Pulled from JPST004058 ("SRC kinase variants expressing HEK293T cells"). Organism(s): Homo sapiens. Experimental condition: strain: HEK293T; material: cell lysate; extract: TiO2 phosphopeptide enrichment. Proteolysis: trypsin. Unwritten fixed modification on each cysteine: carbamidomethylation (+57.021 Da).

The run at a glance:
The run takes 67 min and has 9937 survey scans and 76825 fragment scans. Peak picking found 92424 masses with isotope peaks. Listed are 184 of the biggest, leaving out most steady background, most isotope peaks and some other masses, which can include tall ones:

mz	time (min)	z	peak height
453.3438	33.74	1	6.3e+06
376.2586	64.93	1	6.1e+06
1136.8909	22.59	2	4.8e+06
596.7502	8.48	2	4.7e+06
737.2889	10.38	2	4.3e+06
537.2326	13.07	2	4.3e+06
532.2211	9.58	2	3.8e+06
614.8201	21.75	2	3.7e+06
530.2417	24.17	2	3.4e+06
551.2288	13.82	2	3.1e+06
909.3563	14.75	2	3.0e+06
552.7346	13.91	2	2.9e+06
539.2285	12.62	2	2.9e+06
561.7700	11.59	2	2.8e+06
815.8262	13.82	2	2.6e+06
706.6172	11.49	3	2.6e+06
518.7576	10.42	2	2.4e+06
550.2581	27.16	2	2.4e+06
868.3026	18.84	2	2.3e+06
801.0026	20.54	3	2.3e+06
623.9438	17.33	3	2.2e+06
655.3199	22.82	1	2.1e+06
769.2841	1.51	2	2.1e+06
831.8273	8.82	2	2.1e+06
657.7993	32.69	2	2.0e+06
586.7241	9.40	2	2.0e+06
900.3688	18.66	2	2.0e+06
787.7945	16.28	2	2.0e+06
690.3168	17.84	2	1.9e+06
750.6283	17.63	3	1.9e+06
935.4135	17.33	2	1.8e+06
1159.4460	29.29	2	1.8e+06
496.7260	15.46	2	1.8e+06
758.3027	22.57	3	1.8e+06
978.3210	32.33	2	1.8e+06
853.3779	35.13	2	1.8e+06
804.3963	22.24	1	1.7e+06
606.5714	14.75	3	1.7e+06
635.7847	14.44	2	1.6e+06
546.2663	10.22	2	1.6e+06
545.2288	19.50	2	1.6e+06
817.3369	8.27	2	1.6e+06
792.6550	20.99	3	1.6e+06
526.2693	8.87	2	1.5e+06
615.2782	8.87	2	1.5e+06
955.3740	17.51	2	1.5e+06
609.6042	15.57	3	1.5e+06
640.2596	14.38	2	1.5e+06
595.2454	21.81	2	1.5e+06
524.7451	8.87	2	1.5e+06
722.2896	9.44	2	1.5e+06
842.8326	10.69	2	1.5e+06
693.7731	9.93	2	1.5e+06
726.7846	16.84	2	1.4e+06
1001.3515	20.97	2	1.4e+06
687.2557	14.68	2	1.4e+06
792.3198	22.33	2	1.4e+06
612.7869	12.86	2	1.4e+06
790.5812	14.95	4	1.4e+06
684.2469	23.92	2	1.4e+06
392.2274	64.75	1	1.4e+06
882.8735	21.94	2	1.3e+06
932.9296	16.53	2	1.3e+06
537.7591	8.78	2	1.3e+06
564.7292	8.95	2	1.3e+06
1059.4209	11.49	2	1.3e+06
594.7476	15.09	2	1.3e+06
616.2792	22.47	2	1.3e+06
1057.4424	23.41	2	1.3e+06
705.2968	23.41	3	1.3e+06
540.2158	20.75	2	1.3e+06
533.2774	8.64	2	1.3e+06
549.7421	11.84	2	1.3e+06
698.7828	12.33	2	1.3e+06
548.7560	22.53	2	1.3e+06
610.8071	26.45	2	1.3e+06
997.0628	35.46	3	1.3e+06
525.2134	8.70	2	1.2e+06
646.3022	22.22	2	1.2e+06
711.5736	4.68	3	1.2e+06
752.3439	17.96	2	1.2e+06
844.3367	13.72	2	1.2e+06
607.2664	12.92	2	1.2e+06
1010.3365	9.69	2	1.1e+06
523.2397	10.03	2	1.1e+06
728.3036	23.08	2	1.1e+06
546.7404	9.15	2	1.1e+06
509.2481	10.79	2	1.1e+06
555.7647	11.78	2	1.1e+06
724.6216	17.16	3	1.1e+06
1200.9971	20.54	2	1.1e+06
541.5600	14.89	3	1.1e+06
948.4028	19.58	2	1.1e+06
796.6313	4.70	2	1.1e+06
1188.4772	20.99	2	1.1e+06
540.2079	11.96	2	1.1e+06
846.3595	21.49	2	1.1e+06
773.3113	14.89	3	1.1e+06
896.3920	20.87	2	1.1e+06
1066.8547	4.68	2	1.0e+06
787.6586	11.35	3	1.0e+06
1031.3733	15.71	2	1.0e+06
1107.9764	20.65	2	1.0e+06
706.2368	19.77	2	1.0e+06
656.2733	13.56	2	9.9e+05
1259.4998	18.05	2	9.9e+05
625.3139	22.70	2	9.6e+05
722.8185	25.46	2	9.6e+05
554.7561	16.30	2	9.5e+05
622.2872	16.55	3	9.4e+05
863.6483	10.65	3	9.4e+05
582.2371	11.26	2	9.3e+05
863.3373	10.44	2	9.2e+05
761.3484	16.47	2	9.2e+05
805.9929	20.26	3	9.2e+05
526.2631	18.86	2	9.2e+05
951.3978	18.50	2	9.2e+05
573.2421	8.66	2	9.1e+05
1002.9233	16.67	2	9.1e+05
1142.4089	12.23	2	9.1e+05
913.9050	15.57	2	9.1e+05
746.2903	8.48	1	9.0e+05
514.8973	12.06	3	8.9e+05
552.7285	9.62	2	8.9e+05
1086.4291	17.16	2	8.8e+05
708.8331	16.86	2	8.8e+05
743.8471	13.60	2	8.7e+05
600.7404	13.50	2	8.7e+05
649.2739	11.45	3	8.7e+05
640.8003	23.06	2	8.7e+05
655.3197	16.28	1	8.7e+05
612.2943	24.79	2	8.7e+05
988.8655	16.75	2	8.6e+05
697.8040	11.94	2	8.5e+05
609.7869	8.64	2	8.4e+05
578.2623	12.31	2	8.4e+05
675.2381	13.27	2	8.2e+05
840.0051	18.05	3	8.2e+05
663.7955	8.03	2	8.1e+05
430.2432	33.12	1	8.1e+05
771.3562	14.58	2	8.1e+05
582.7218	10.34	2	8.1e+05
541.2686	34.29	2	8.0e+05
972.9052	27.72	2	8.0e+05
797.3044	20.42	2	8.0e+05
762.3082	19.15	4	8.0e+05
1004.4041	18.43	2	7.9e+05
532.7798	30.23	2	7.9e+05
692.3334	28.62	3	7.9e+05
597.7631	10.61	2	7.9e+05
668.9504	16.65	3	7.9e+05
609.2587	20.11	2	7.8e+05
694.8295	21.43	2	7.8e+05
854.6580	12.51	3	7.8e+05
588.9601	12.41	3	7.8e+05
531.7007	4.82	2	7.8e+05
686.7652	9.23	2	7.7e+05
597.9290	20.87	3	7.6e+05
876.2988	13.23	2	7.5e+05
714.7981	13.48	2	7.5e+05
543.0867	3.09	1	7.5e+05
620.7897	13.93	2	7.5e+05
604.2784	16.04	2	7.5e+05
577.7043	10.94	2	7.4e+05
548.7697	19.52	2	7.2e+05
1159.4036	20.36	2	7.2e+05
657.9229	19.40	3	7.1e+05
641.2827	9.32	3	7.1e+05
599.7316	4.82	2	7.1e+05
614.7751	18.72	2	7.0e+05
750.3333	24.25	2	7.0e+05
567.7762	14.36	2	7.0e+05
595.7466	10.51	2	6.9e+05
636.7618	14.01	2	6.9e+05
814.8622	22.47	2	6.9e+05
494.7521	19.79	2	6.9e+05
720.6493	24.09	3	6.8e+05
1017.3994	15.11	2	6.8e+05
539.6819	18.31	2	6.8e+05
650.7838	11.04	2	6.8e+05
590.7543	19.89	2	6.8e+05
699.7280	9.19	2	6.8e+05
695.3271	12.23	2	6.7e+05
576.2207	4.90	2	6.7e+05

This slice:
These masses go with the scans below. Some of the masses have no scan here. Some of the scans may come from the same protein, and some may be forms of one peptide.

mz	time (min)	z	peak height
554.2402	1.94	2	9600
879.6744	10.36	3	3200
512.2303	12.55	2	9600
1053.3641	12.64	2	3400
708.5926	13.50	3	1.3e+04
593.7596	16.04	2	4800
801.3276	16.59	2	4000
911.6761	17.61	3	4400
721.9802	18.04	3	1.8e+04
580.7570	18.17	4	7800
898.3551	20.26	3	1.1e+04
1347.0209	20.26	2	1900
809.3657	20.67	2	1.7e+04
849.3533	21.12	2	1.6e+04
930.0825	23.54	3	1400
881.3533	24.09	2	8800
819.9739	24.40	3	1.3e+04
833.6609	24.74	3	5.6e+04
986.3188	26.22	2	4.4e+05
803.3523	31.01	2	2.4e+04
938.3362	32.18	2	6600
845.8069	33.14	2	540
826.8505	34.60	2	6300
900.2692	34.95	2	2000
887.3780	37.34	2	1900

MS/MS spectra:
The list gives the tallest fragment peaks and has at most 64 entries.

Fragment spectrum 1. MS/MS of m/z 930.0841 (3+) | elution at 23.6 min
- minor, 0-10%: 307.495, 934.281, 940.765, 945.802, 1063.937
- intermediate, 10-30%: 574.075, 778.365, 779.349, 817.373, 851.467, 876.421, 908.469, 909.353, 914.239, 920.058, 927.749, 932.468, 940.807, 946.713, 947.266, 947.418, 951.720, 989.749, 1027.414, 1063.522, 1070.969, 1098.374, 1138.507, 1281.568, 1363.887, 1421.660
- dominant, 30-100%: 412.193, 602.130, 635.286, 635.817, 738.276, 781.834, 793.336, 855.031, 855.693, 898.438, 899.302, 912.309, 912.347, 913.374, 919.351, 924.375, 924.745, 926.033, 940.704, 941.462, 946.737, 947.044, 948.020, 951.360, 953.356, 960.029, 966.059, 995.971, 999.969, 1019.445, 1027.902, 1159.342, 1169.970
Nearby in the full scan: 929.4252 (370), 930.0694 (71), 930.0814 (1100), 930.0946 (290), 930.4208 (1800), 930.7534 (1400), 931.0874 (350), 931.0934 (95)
Peaks accounted for: no ion series assigned
First choice: unknown

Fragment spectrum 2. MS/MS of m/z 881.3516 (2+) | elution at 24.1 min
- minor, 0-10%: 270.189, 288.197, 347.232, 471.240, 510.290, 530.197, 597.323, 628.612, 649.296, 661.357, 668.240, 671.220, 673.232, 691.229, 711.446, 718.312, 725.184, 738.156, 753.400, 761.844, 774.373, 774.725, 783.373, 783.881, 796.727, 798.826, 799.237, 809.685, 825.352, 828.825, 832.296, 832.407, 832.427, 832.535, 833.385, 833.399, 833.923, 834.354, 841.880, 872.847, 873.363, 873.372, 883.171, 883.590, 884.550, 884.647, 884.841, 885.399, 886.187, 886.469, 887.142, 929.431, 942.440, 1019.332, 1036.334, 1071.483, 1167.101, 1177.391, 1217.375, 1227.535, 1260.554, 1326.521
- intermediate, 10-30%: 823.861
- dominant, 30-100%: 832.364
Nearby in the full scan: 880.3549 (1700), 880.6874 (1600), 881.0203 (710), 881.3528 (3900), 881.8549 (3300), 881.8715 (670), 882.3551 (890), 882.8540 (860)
Peaks accounted for: 347.232 -> y3 +LSK, 510.290 -> y4 +Y, 597.323 -> y5 +S, 942.440 -> y8 +SEE, 1071.483 -> y9 +E, 270.189 -> b2 +RL, 691.229 -> b5 +S[Phospho]SS[Phospho], 1036.334 -> b8 +ESE, 1227.535 -> y11-H3PO4, 832.364 -> precursor-H3PO4²⁺, 872.847 -> precursor-NH3²⁺
First choice: RLS[Phospho]SS[Phospho]ESEESYLSK (50%) / RLS[Phospho]S[Phospho]SESEESYLSK (40%) / RLSS[Phospho]S[Phospho]ESEESYLSK (10%)
The peaks do not settle the modification site.

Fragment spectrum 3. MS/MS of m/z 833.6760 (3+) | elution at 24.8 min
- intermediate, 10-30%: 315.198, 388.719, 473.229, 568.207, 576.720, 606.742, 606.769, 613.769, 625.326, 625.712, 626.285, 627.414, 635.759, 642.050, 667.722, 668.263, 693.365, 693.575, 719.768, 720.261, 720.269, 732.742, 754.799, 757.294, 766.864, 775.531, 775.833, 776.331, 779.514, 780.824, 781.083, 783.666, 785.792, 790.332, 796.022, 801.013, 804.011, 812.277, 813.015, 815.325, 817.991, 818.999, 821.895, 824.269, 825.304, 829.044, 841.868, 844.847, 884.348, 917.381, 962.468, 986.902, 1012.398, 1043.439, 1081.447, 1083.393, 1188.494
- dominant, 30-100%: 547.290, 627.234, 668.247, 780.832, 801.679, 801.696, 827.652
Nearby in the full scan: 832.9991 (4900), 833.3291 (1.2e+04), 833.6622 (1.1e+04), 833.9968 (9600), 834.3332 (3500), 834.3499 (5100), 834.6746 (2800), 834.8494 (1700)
Peaks accounted for: no ion series assigned
First choice: no reliable match

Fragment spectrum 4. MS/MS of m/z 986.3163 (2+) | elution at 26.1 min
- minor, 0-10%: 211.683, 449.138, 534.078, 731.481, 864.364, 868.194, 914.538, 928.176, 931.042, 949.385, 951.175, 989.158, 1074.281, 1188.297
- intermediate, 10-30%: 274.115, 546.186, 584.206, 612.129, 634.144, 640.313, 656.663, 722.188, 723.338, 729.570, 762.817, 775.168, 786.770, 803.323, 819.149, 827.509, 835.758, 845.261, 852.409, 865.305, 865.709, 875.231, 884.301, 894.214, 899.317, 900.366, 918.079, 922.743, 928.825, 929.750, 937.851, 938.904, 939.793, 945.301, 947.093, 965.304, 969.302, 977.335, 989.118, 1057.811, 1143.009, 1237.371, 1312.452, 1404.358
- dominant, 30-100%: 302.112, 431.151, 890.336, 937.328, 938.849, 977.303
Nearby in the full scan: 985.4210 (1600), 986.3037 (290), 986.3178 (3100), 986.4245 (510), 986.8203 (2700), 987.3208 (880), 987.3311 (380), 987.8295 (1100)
Peaks accounted for: 865.305 -> y6, 835.758 -> y13²⁺, 302.112 -> b2 +DW, 431.151 -> b3 +E, 546.186 -> b4 +D, 786.770 -> y13-H3PO4²⁺, 845.261 -> b7-H2O, 274.115 -> a2, 937.328 -> precursor-H3PO4²⁺, 977.303 -> precursor-H2O²⁺
First choice: DWEDDSDEDM[Oxidation]S[Phospho]NFDR (50%) / DWEDDS[Phospho]DEDM[Oxidation]SNFDR (35%)
The peaks do not settle the modification site.

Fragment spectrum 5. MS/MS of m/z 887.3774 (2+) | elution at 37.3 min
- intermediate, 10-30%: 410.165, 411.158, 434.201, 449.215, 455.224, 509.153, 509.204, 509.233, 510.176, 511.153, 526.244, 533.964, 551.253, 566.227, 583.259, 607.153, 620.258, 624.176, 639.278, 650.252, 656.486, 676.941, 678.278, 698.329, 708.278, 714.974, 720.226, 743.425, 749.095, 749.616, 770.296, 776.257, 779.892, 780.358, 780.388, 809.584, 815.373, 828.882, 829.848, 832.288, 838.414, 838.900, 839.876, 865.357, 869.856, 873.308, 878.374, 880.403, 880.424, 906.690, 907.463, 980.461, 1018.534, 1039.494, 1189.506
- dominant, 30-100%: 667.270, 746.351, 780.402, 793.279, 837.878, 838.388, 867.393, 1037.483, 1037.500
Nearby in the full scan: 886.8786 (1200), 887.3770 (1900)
Peaks accounted for: 509.204 -> y4, 566.227 -> y5 +G, 667.270 -> y6 +T, 780.358 -> y7 +L, 867.393 -> y8 +S, 434.201 -> y8²⁺, 980.461 -> y9 +L, 1037.500 -> y10 +G, 746.351 -> y14²⁺, 829.848 -> y15²⁺ +S[Phospho], 793.279 -> b7, 650.252 -> y6-NH3, 410.165 -> b4-H3PO4, 776.257 -> b7-NH3, 1189.506 -> b11-H2O, 837.878 -> precursor-H3PO4²⁺, 878.374 -> precursor-NH3²⁺
First choice: NS[Phospho]PEDLGLSLTGDSCK picked at isotope +1 (90%)

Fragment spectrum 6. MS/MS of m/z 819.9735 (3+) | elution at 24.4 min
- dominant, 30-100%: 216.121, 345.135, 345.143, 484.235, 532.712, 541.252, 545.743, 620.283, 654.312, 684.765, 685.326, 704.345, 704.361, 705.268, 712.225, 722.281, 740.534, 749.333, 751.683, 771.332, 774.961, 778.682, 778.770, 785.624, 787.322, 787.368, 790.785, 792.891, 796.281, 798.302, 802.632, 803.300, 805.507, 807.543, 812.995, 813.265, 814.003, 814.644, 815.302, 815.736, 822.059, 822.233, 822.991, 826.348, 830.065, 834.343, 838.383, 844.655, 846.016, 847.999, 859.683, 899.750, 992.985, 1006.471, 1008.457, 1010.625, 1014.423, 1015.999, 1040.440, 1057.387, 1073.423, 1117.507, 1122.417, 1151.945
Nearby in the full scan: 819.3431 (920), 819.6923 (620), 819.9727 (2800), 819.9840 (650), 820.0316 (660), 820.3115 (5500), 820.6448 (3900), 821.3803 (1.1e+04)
Peaks accounted for: 1057.387 -> y15²⁺, 345.143 -> b3 +SQE, 787.322 -> precursor-H3PO4³⁺
First choice: SQESGY[Phospho]YDRMDY[Phospho]EDDRLR (20%) / SQESGY[Phospho]Y[Phospho]DRMDYEDDRLR (20%) / SQESGYY[Phospho]DRMDY[Phospho]EDDRLR (15%)
The peaks do not settle the modification site.

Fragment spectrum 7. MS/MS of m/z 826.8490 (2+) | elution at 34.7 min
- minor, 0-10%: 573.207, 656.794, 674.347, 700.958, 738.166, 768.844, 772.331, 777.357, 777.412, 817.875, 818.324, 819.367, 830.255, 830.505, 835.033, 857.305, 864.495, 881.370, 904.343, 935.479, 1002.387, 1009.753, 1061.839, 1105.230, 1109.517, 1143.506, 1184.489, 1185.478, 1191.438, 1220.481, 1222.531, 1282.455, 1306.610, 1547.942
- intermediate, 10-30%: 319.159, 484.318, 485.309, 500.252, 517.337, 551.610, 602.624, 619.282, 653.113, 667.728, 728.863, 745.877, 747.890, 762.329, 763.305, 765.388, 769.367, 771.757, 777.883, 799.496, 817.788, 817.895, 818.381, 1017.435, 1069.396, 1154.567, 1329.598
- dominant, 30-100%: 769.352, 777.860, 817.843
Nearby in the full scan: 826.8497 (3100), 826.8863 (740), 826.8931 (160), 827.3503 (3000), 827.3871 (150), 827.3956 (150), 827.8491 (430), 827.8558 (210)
Peaks accounted for: 772.331 -> y6, 1002.387 -> y8 +DD, 762.329 -> y12²⁺, 484.318 -> b4, 881.370 -> b7 +S[Phospho]DD, 1184.489 -> y10-H3PO4, 656.794 -> y11-H3PO4²⁺, 777.860 -> precursor-H3PO4²⁺, 817.843 -> precursor-H2O²⁺
First choice: EIKLS[Phospho]DDFDS[Phospho]PVK (99%)

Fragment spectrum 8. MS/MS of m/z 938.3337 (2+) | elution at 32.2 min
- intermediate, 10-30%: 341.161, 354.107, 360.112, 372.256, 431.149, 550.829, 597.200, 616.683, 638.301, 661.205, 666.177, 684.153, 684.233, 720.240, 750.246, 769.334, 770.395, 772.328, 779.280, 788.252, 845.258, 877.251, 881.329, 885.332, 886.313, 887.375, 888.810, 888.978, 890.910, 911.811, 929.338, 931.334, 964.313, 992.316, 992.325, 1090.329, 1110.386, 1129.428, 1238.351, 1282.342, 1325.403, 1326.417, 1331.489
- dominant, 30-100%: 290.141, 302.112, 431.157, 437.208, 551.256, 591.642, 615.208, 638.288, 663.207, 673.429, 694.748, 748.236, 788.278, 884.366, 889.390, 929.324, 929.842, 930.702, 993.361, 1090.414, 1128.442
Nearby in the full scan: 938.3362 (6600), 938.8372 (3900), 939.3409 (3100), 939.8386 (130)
Peaks accounted for: 290.141 -> y2 +DR, 437.208 -> y3 +F, 551.256 -> y4 +N, 638.288 -> y5 +S, 769.334 -> y6 +M, 884.366 -> y7 +D, 1128.442 -> y9 +DE, 302.112 -> b2 +DW, 431.157 -> b3 +E, 661.205 -> b5 +DD, 748.236 -> b6 +S, 992.316 -> b8 +DE, 1325.403 -> b11 +DMS, 779.280 -> y13-NH3²⁺, 845.258 -> b7-H2O, 964.313 -> a8, 929.324 -> precursor-H2O²⁺, 1326.417 -> b11 M+1
First choice: DWEDDSDEDMSNFDR (99%)

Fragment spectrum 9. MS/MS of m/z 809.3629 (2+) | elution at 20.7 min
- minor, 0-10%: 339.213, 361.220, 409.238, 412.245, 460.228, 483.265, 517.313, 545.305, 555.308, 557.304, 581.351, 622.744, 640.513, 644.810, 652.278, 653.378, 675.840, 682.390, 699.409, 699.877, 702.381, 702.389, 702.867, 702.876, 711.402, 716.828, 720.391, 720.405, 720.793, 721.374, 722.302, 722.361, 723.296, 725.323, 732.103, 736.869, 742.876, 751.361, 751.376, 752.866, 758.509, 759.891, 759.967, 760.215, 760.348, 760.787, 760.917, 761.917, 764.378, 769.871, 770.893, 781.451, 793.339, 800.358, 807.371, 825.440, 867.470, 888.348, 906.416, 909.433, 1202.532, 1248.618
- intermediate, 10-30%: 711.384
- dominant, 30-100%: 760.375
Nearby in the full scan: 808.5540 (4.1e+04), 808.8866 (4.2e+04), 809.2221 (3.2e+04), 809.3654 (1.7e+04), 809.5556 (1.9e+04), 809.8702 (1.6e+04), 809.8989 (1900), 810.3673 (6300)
Peaks accounted for: 361.220 -> y3 +SVR, 555.308 -> y5 +GH, 722.302 -> y6 +S[Phospho], 793.339 -> y7 +A, 906.416 -> y8 +L, 545.305 -> b5, 622.744 -> y11-NH3²⁺, 339.213 -> b3-H2O, 807.371 -> b7-H2O, 517.313 -> a5, 760.375 -> precursor-H3PO4²⁺, 800.358 -> precursor-H2O²⁺
First choice: RLSSTS[Phospho]LAS[Phospho]GHSVR (50%) / RLS[Phospho]STSLAS[Phospho]GHSVR (20%) / RLSS[Phospho]TSLAS[Phospho]GHSVR (10%)
The peaks do not settle the modification site.

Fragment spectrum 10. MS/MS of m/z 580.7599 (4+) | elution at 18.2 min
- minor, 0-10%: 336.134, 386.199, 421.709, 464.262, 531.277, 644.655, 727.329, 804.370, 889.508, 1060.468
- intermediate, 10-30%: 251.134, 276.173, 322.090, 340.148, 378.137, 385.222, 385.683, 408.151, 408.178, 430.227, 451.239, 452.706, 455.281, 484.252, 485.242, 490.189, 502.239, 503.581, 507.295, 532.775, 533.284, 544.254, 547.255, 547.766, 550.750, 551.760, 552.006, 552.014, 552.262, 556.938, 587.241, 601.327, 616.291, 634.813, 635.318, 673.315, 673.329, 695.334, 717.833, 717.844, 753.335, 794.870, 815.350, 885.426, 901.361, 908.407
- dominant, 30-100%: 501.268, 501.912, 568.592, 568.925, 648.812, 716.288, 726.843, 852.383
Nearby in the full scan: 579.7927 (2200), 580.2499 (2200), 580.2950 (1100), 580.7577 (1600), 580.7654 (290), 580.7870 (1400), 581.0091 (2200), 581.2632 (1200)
Peaks accounted for: 501.268 -> y4, 251.134 -> y4²⁺, 616.291 -> y5 +D, 673.315 -> y6 +G, 385.683 -> y7²⁺ +P, 753.335 -> y13²⁺, 587.241 -> b5, 716.288 -> b6 +E, 815.350 -> b7 +V, 408.178 -> b7²⁺, 550.750 -> b9²⁺ +ER, 648.812 -> b11²⁺ +PV, 386.199 -> y3-H2O, 726.843 -> b13-H3PO4²⁺, 901.361 -> b16-H2O²⁺, 385.222 -> VER internal
First choice: GDREEEVERPVSS[Phospho]PGDPEQK (65%) / GDREEEVERPVS[Phospho]SPGDPEQK (25%)
The peaks do not settle the modification site.

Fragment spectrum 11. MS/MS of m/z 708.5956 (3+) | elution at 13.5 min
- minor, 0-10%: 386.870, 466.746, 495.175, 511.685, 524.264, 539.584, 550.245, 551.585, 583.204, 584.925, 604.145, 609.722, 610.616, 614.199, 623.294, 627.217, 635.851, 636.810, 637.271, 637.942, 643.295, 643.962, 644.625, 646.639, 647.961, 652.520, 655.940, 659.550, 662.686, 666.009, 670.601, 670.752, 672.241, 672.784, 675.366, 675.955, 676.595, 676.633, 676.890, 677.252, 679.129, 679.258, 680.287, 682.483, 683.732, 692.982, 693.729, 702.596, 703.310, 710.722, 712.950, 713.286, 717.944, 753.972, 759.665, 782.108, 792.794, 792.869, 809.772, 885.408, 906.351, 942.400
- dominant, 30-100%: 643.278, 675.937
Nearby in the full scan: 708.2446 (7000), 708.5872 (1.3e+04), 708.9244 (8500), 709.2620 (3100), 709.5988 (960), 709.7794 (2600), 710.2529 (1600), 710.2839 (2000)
Peaks accounted for: no ion series assigned
First choice: unassigned

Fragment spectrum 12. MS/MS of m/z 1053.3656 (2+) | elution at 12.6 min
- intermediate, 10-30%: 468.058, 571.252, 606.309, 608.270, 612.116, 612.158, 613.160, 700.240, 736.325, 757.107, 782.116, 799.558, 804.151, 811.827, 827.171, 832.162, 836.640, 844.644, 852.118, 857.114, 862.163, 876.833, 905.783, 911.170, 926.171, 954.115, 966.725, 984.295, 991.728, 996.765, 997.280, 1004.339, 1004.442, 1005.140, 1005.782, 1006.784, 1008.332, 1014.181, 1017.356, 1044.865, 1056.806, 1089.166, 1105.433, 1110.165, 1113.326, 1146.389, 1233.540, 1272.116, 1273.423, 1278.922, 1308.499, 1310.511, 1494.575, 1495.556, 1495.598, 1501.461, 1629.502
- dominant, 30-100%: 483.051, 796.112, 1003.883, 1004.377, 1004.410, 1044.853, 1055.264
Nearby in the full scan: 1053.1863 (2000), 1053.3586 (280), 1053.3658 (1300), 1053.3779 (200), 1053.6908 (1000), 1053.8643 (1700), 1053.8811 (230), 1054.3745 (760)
Peaks accounted for: 1308.499 -> y12, 1494.575 -> y14 +GE, 876.833 -> y16²⁺ +EE, 612.158 -> b5, 984.295 -> b9, 1113.326 -> b10 +E, 1629.502 -> b14, 1105.433 -> y10-NH3, 700.240 -> b7-H3PO4, 1273.423 -> b12-H3PO4, 1004.377 -> precursor-H3PO4²⁺, 1044.853 -> precursor-NH3²⁺
First choice: GS[Phospho]EEEGEGEEEEEEGGESK (45%)

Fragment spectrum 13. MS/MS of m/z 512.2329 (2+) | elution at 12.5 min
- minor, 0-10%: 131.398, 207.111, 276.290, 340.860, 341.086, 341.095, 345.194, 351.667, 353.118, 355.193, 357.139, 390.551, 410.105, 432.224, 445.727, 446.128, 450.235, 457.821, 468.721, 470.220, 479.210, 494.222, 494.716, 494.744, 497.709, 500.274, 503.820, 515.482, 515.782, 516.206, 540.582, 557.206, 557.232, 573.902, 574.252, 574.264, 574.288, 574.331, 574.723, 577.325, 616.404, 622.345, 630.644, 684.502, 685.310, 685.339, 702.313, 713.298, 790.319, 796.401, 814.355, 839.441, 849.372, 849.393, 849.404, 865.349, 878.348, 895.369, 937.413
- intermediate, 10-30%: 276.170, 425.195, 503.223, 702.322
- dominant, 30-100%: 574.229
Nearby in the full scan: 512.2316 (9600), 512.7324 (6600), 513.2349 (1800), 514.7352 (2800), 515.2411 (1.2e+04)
Peaks accounted for: 574.229 -> y4, 702.322 -> y5 +K, 351.667 -> y5²⁺, 849.393 -> y6 +F, 425.195 -> y6²⁺, 468.721 -> y7²⁺ +S, 450.235 -> b4, 790.319 -> b6 +PY[Phospho], 557.206 -> y4-NH3, 432.224 -> b4-H2O, 503.223 -> precursor-H2O²⁺, 276.170 -> FK internal
First choice: SSFKPY[Phospho]SK (99%)

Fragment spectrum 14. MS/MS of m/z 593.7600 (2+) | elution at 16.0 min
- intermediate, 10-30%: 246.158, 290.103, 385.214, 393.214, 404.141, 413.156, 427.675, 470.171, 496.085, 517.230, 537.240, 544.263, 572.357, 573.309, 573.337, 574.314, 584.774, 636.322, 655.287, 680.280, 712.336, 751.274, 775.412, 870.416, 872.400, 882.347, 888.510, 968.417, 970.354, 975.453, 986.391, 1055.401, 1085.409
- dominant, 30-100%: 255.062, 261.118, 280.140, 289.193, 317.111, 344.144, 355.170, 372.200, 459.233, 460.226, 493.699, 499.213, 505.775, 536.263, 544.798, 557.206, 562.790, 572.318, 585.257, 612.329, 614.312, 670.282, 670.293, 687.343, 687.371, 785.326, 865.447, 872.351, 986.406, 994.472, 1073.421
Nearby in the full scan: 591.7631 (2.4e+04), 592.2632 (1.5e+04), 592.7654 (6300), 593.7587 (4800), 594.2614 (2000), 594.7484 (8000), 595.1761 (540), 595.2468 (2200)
Peaks accounted for: 246.158 -> y2 +AR, 413.156 -> y3 +S[Phospho], 470.171 -> y4 +G, 557.206 -> y5 +S, 670.293 -> y6 +L, 785.326 -> y7 +D, 872.351 -> y8 +S, 986.391 -> y9 +N, 493.699 -> y9²⁺, 1073.421 -> y10 +S, 517.230 -> b5, 372.200 -> y4-H3PO4, 459.233 -> y5-H3PO4, 572.318 -> y6-H3PO4, 687.343 -> y7-H3PO4, 427.675 -> y8-H2O²⁺, 975.453 -> y10-H3PO4, 1055.401 -> y10-H2O, 499.213 -> b5-H2O, 585.257 -> precursor-NH3²⁺, 317.111 -> NSD internal, 404.141 -> SNSD internal
First choice: ISNSDLSGS[Phospho]AR (99%)

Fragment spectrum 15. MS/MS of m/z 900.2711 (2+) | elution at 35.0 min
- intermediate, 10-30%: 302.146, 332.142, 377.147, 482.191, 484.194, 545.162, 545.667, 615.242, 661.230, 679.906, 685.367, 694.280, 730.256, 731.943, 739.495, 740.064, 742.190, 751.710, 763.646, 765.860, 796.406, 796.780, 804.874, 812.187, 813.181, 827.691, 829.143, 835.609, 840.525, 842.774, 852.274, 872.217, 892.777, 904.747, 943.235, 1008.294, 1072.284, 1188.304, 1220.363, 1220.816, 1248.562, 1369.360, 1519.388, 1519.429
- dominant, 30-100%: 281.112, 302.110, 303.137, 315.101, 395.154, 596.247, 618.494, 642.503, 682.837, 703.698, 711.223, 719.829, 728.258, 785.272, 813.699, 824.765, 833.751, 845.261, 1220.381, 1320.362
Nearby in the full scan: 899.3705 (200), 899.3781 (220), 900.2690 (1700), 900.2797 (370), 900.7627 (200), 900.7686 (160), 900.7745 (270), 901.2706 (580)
Peaks accounted for: 281.112 -> y2 +FD, 395.154 -> y3 +N, 482.191 -> y4 +S, 728.258 -> y6 +DM, 1369.360 -> y11, 302.110 -> b2 +DW, 943.235 -> b7, 1072.284 -> b8 +E, 1519.429 -> b12, 377.147 -> y3-H2O, 711.223 -> y6-NH3, 845.261 -> b7-H3PO4, 1220.363 -> b10-H3PO4
First choice: DWEDDS[Phospho]DEDMSNFD (99%)

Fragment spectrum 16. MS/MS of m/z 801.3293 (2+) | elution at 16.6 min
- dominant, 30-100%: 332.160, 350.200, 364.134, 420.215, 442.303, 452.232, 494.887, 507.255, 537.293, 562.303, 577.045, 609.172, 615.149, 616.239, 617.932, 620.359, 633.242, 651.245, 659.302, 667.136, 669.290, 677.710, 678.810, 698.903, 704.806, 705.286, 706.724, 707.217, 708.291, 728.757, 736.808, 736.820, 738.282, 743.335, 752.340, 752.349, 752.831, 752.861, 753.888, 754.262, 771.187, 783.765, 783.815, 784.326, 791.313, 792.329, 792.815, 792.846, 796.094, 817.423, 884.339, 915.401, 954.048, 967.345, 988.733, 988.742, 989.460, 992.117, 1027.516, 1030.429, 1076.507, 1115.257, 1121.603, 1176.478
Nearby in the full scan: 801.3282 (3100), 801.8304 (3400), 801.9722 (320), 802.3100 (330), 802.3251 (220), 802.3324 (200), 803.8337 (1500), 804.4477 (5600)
Peaks accounted for: 420.215 -> y4, 507.255 -> y5 +S, 915.401 -> y8 +S[Phospho]QL, 1030.429 -> y9 +D, 616.239 -> y12²⁺ +GSG, 708.291 -> y14²⁺ +PS, 736.808 -> y15²⁺ +G, 332.160 -> y3-NH3, 817.423 -> y8-H3PO4, 989.460 -> y10-H3PO4, 1076.507 -> y11-H3PO4, 651.245 -> y13-NH3²⁺, 659.302 -> y14-H3PO4²⁺, 884.339 -> b10-H3PO4, 752.340 -> precursor-H3PO4²⁺, 792.329 -> precursor-H2O²⁺, 792.815 -> precursor-NH3²⁺
First choice: EGPSGSGDS[Phospho]QLSASSR (90%) / EGPSGSGDSQLS[Phospho]ASSR (10%)
The peaks do not settle the modification site.

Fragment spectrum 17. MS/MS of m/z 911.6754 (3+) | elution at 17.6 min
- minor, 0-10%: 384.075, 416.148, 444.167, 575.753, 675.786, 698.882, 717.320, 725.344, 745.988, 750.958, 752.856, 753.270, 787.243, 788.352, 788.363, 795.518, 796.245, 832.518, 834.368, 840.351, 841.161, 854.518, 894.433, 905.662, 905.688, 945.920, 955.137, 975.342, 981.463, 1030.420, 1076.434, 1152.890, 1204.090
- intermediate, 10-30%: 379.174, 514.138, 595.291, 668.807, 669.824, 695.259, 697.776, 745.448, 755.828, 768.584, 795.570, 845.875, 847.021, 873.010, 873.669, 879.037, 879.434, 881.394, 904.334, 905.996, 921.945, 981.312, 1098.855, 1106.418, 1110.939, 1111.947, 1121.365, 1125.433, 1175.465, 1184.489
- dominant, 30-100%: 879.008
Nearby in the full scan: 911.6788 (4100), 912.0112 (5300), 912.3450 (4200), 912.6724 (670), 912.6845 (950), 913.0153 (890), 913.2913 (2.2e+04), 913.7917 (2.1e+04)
Peaks accounted for: 788.363 -> y13²⁺, 845.875 -> y14²⁺ +D, 881.394 -> y15²⁺ +A, 945.920 -> y16²⁺ +E, 1110.939 -> y18²⁺ +Y[Phospho]S, 1175.465 -> y19²⁺ +E, 384.075 -> b3 +S[Phospho]TD, 879.008 -> precursor-H3PO4³⁺, 905.662 -> precursor-H2O³⁺, 905.996 -> precursor-NH3³⁺
First choice: S[Phospho]TDEY[Phospho]SEADEEEEEEEGKPSRK (65%) / S[Phospho]TDEYS[Phospho]EADEEEEEEEGKPSRK (10%) / ST[Phospho]DEY[Phospho]SEADEEEEEEEGKPSRK (10%)
The peaks do not settle the modification site.

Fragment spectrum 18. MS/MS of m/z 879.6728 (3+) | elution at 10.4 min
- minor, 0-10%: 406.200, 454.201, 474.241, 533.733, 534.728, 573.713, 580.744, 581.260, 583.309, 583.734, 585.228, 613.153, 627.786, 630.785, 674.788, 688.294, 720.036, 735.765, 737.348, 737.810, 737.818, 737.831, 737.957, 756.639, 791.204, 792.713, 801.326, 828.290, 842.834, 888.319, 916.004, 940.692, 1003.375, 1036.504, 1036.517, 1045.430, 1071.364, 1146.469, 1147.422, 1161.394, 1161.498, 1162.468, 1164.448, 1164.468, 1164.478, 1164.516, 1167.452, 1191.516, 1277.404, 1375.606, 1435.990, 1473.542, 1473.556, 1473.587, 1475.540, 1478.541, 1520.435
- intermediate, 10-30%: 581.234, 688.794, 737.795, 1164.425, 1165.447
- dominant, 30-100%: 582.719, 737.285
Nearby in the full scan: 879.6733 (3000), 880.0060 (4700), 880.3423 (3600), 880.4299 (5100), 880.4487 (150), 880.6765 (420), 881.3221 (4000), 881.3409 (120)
Peaks accounted for: 1473.587 -> y13, 737.285 -> y13²⁺, 1164.425 -> b12, 1003.375 -> b21²⁺, 1375.606 -> y13-H3PO4, 688.294 -> y13-H3PO4²⁺, 1147.422 -> b12-NH3
First choice: DASEDSAQSGSEGGSGHAS[Phospho]AHYMYR (40%) / DASEDSAQSGSEGGS[Phospho]GHASAHYMYR (10%)
The peaks do not settle the modification site.

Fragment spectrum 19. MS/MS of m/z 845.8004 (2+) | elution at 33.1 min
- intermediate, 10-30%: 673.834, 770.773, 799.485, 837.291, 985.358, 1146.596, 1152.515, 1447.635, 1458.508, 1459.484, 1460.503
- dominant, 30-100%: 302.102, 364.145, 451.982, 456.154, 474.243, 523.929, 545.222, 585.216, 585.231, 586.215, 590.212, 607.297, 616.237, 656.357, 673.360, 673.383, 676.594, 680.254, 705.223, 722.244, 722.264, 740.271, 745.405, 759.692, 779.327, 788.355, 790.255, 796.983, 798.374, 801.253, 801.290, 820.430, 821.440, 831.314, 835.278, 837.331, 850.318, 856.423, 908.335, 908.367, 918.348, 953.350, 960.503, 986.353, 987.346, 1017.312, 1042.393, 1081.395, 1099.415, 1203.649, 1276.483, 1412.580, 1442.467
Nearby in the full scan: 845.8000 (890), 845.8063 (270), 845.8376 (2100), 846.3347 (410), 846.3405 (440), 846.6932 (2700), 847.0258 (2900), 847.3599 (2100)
Peaks accounted for: 837.291 -> y8, 364.145 -> b3 +FSE, 740.271 -> b6 +MMN, 985.358 -> b8 +NM, 1042.393 -> b9 +G, 1099.415 -> b10 +G, 1458.508 -> b13 +DED, 722.264 -> b6-H2O, 1081.395 -> b10-H2O
First choice: FSEMMNNMGGDEDVD (70%)

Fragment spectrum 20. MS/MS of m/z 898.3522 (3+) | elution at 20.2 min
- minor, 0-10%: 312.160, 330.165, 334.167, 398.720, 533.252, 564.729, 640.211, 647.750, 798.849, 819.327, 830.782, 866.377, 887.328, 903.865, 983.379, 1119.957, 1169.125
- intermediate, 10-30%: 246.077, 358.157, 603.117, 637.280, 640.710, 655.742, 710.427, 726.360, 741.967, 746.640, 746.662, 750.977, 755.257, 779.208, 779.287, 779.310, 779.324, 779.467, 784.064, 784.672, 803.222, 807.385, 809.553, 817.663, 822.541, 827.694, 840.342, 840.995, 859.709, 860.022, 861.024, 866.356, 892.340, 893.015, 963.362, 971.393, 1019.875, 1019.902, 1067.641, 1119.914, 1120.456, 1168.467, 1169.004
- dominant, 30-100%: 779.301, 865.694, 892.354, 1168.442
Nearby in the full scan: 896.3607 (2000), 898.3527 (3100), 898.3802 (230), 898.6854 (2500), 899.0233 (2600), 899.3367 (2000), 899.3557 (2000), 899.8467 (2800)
Peaks accounted for: 533.252 -> y5, 983.379 -> y9, 640.211 -> y11²⁺ +ES[Phospho], 755.257 -> y13²⁺ +TE, 1019.875 -> y18²⁺, 1119.914 -> y20²⁺ +AE, 1168.442 -> y21²⁺ +P, 779.301 -> y21³⁺, 358.157 -> b3 +EDL, 655.742 -> y12-H3PO4²⁺, 637.280 -> b6-H2O, 330.165 -> a3, 865.694 -> precursor-H3PO4³⁺, 892.354 -> precursor-H2O³⁺, 640.710 -> y11²⁺ M+1
First choice: EDLPAENGETKTEES[Phospho]PAS[Phospho]DEAGEK (85%)

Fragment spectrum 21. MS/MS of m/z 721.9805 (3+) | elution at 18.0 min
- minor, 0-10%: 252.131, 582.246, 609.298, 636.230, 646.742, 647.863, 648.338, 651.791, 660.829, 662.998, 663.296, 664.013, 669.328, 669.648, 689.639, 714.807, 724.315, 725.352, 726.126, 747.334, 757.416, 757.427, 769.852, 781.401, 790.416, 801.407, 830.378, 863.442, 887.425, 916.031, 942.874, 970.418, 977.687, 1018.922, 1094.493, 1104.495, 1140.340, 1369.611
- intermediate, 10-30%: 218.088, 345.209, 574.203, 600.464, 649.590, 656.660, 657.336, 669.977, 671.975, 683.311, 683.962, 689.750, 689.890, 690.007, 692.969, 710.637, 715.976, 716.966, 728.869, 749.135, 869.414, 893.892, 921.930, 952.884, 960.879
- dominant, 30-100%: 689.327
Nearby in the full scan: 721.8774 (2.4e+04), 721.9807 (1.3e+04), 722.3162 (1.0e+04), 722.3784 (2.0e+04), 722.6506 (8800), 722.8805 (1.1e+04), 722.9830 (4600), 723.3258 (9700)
Peaks accounted for: 345.209 -> y3 +TPK, 757.416 -> y7, 830.378 -> y14²⁺, 646.742 -> b10²⁺, 960.879 -> b16²⁺, 574.203 -> b5-H3PO4, 715.976 -> precursor-H2O³⁺
First choice: S[Phospho]HSLS[Phospho]PTHREDGQNITPK (50%) / SHS[Phospho]LS[Phospho]PTHREDGQNITPK (35%)
The peaks do not settle the modification site.

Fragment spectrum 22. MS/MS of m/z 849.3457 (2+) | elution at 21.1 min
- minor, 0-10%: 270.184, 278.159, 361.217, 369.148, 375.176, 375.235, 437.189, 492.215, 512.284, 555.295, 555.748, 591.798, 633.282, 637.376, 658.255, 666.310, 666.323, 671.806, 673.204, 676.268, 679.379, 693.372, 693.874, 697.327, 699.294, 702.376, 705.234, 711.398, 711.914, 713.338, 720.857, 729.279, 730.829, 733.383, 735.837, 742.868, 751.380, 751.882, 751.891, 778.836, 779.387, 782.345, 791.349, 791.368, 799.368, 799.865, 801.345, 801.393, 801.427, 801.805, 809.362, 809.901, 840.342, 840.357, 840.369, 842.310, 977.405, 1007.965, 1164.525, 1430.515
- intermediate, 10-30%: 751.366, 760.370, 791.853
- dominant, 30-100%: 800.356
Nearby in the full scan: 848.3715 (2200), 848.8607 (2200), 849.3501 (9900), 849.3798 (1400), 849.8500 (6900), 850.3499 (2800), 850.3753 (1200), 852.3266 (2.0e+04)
Peaks accounted for: no ion series assigned
First choice: none found

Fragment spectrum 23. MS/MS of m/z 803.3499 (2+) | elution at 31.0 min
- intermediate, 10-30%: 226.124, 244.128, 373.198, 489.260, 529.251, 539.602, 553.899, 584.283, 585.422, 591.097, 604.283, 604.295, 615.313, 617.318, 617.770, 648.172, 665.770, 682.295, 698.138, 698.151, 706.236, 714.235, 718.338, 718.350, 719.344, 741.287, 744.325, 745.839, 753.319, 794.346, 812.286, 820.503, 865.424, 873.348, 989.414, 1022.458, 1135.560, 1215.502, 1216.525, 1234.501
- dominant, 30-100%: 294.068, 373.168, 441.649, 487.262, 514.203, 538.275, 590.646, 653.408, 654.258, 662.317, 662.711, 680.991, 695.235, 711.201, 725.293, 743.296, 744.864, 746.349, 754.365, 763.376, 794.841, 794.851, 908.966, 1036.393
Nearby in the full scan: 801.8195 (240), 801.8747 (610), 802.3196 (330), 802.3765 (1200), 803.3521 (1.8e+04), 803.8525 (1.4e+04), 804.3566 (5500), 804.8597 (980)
Peaks accounted for: 487.262 -> y5, 654.258 -> y6 +S[Phospho], 741.287 -> y7 +S, 989.414 -> y9 +TF, 745.839 -> y13²⁺, 244.128 -> b2 +DK, 373.168 -> b3 +E, 718.338 -> b6 +PFT, 865.424 -> b7 +F, 1135.560 -> y11-H3PO4, 1215.502 -> y11-H2O, 1216.525 -> y11-NH3, 754.365 -> precursor-H3PO4²⁺, 794.346 -> precursor-H2O²⁺, 794.841 -> precursor-NH3²⁺
First choice: DKEPFTFSS[Phospho]PASGR (80%) / DKEPFTFS[Phospho]SPASGR (15%)
The peaks do not settle the modification site.

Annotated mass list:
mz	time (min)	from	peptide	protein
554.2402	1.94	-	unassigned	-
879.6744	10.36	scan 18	DASEDSAQSGSEGGSGHAS[Phospho]AHYMYR (only a guess)	HIC2, if the peptide is right
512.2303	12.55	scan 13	SSFKPY[Phospho]SK	ZNF703 (or a close relative)
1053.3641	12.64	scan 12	GS[Phospho]EEEGEGEEEEEEGGESK (only a guess)	ABCF1, if the peptide is right
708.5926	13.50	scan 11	unassigned	-
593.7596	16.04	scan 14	ISNSDLSGS[Phospho]AR	CUX1
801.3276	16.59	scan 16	EGPSGSGDS[Phospho]QLSASSR (site uncertain)	GTF3C1
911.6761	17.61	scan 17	S[Phospho]TDEY[Phospho]SEADEEEEEEEGKPSRK (site uncertain)	RSF1
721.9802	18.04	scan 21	S[Phospho]HSLS[Phospho]PTHREDGQNITPK (only a guess)	CEP112, if the peptide is right
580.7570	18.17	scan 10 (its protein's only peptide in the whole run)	GDREEEVERPVSS[Phospho]PGDPEQK (site uncertain)	ZZEF1 (rests on one peptide)
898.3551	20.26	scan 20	EDLPAENGETKTEES[Phospho]PAS[Phospho]DEAGEK	HMGN1
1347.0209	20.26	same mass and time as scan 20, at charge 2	EDLPAENGETKTEES[Phospho]PAS[Phospho]DEAGEK	HMGN1
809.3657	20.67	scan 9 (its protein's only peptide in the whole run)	RLSSTS[Phospho]LAS[Phospho]GHSVR (uncertain)	PRKD2, if the peptide is right (rests on one peptide)
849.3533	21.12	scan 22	unassigned	-
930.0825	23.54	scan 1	unassigned	-
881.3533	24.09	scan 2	RLS[Phospho]SS[Phospho]ESEESYLSK (site uncertain)	RSF1
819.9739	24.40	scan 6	SQESGY[Phospho]YDRMDY[Phospho]EDDRLR (only a guess)	MATR3, if the peptide is right
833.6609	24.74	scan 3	unassigned	-
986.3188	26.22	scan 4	DWEDDSDEDM[Oxidation]S[Phospho]NFDR (site uncertain)	PTGES3
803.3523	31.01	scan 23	DKEPFTFSS[Phospho]PASGR (site uncertain)	TAF2
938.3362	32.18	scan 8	DWEDDSDEDMSNFDR	PTGES3
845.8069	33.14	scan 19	FSEMMNNMGGDEDVD (uncertain)	PTGES3, if the peptide is right
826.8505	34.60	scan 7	EIKLS[Phospho]DDFDS[Phospho]PVK	RSF1
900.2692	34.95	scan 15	DWEDDS[Phospho]DEDMSNFD	PTGES3
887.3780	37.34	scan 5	NS[Phospho]PEDLGLSLTGDSCK picked at isotope +1	TP53BP1

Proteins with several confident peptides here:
- Scans 2, 7 and 17: 3 peptides of Remodeling and spacing factor 1 (RSF1, Q96T23). These scans cover residues 388-400, 1243-1256 and 1277-1298 of its 1441 residues.
- Scans 4, 8 and 15: 2 peptides of Prostaglandin E synthase 3 (PTGES3, Q15185). These scans cover residues 108-122 of its 160 residues. Scan 19 may belong here too.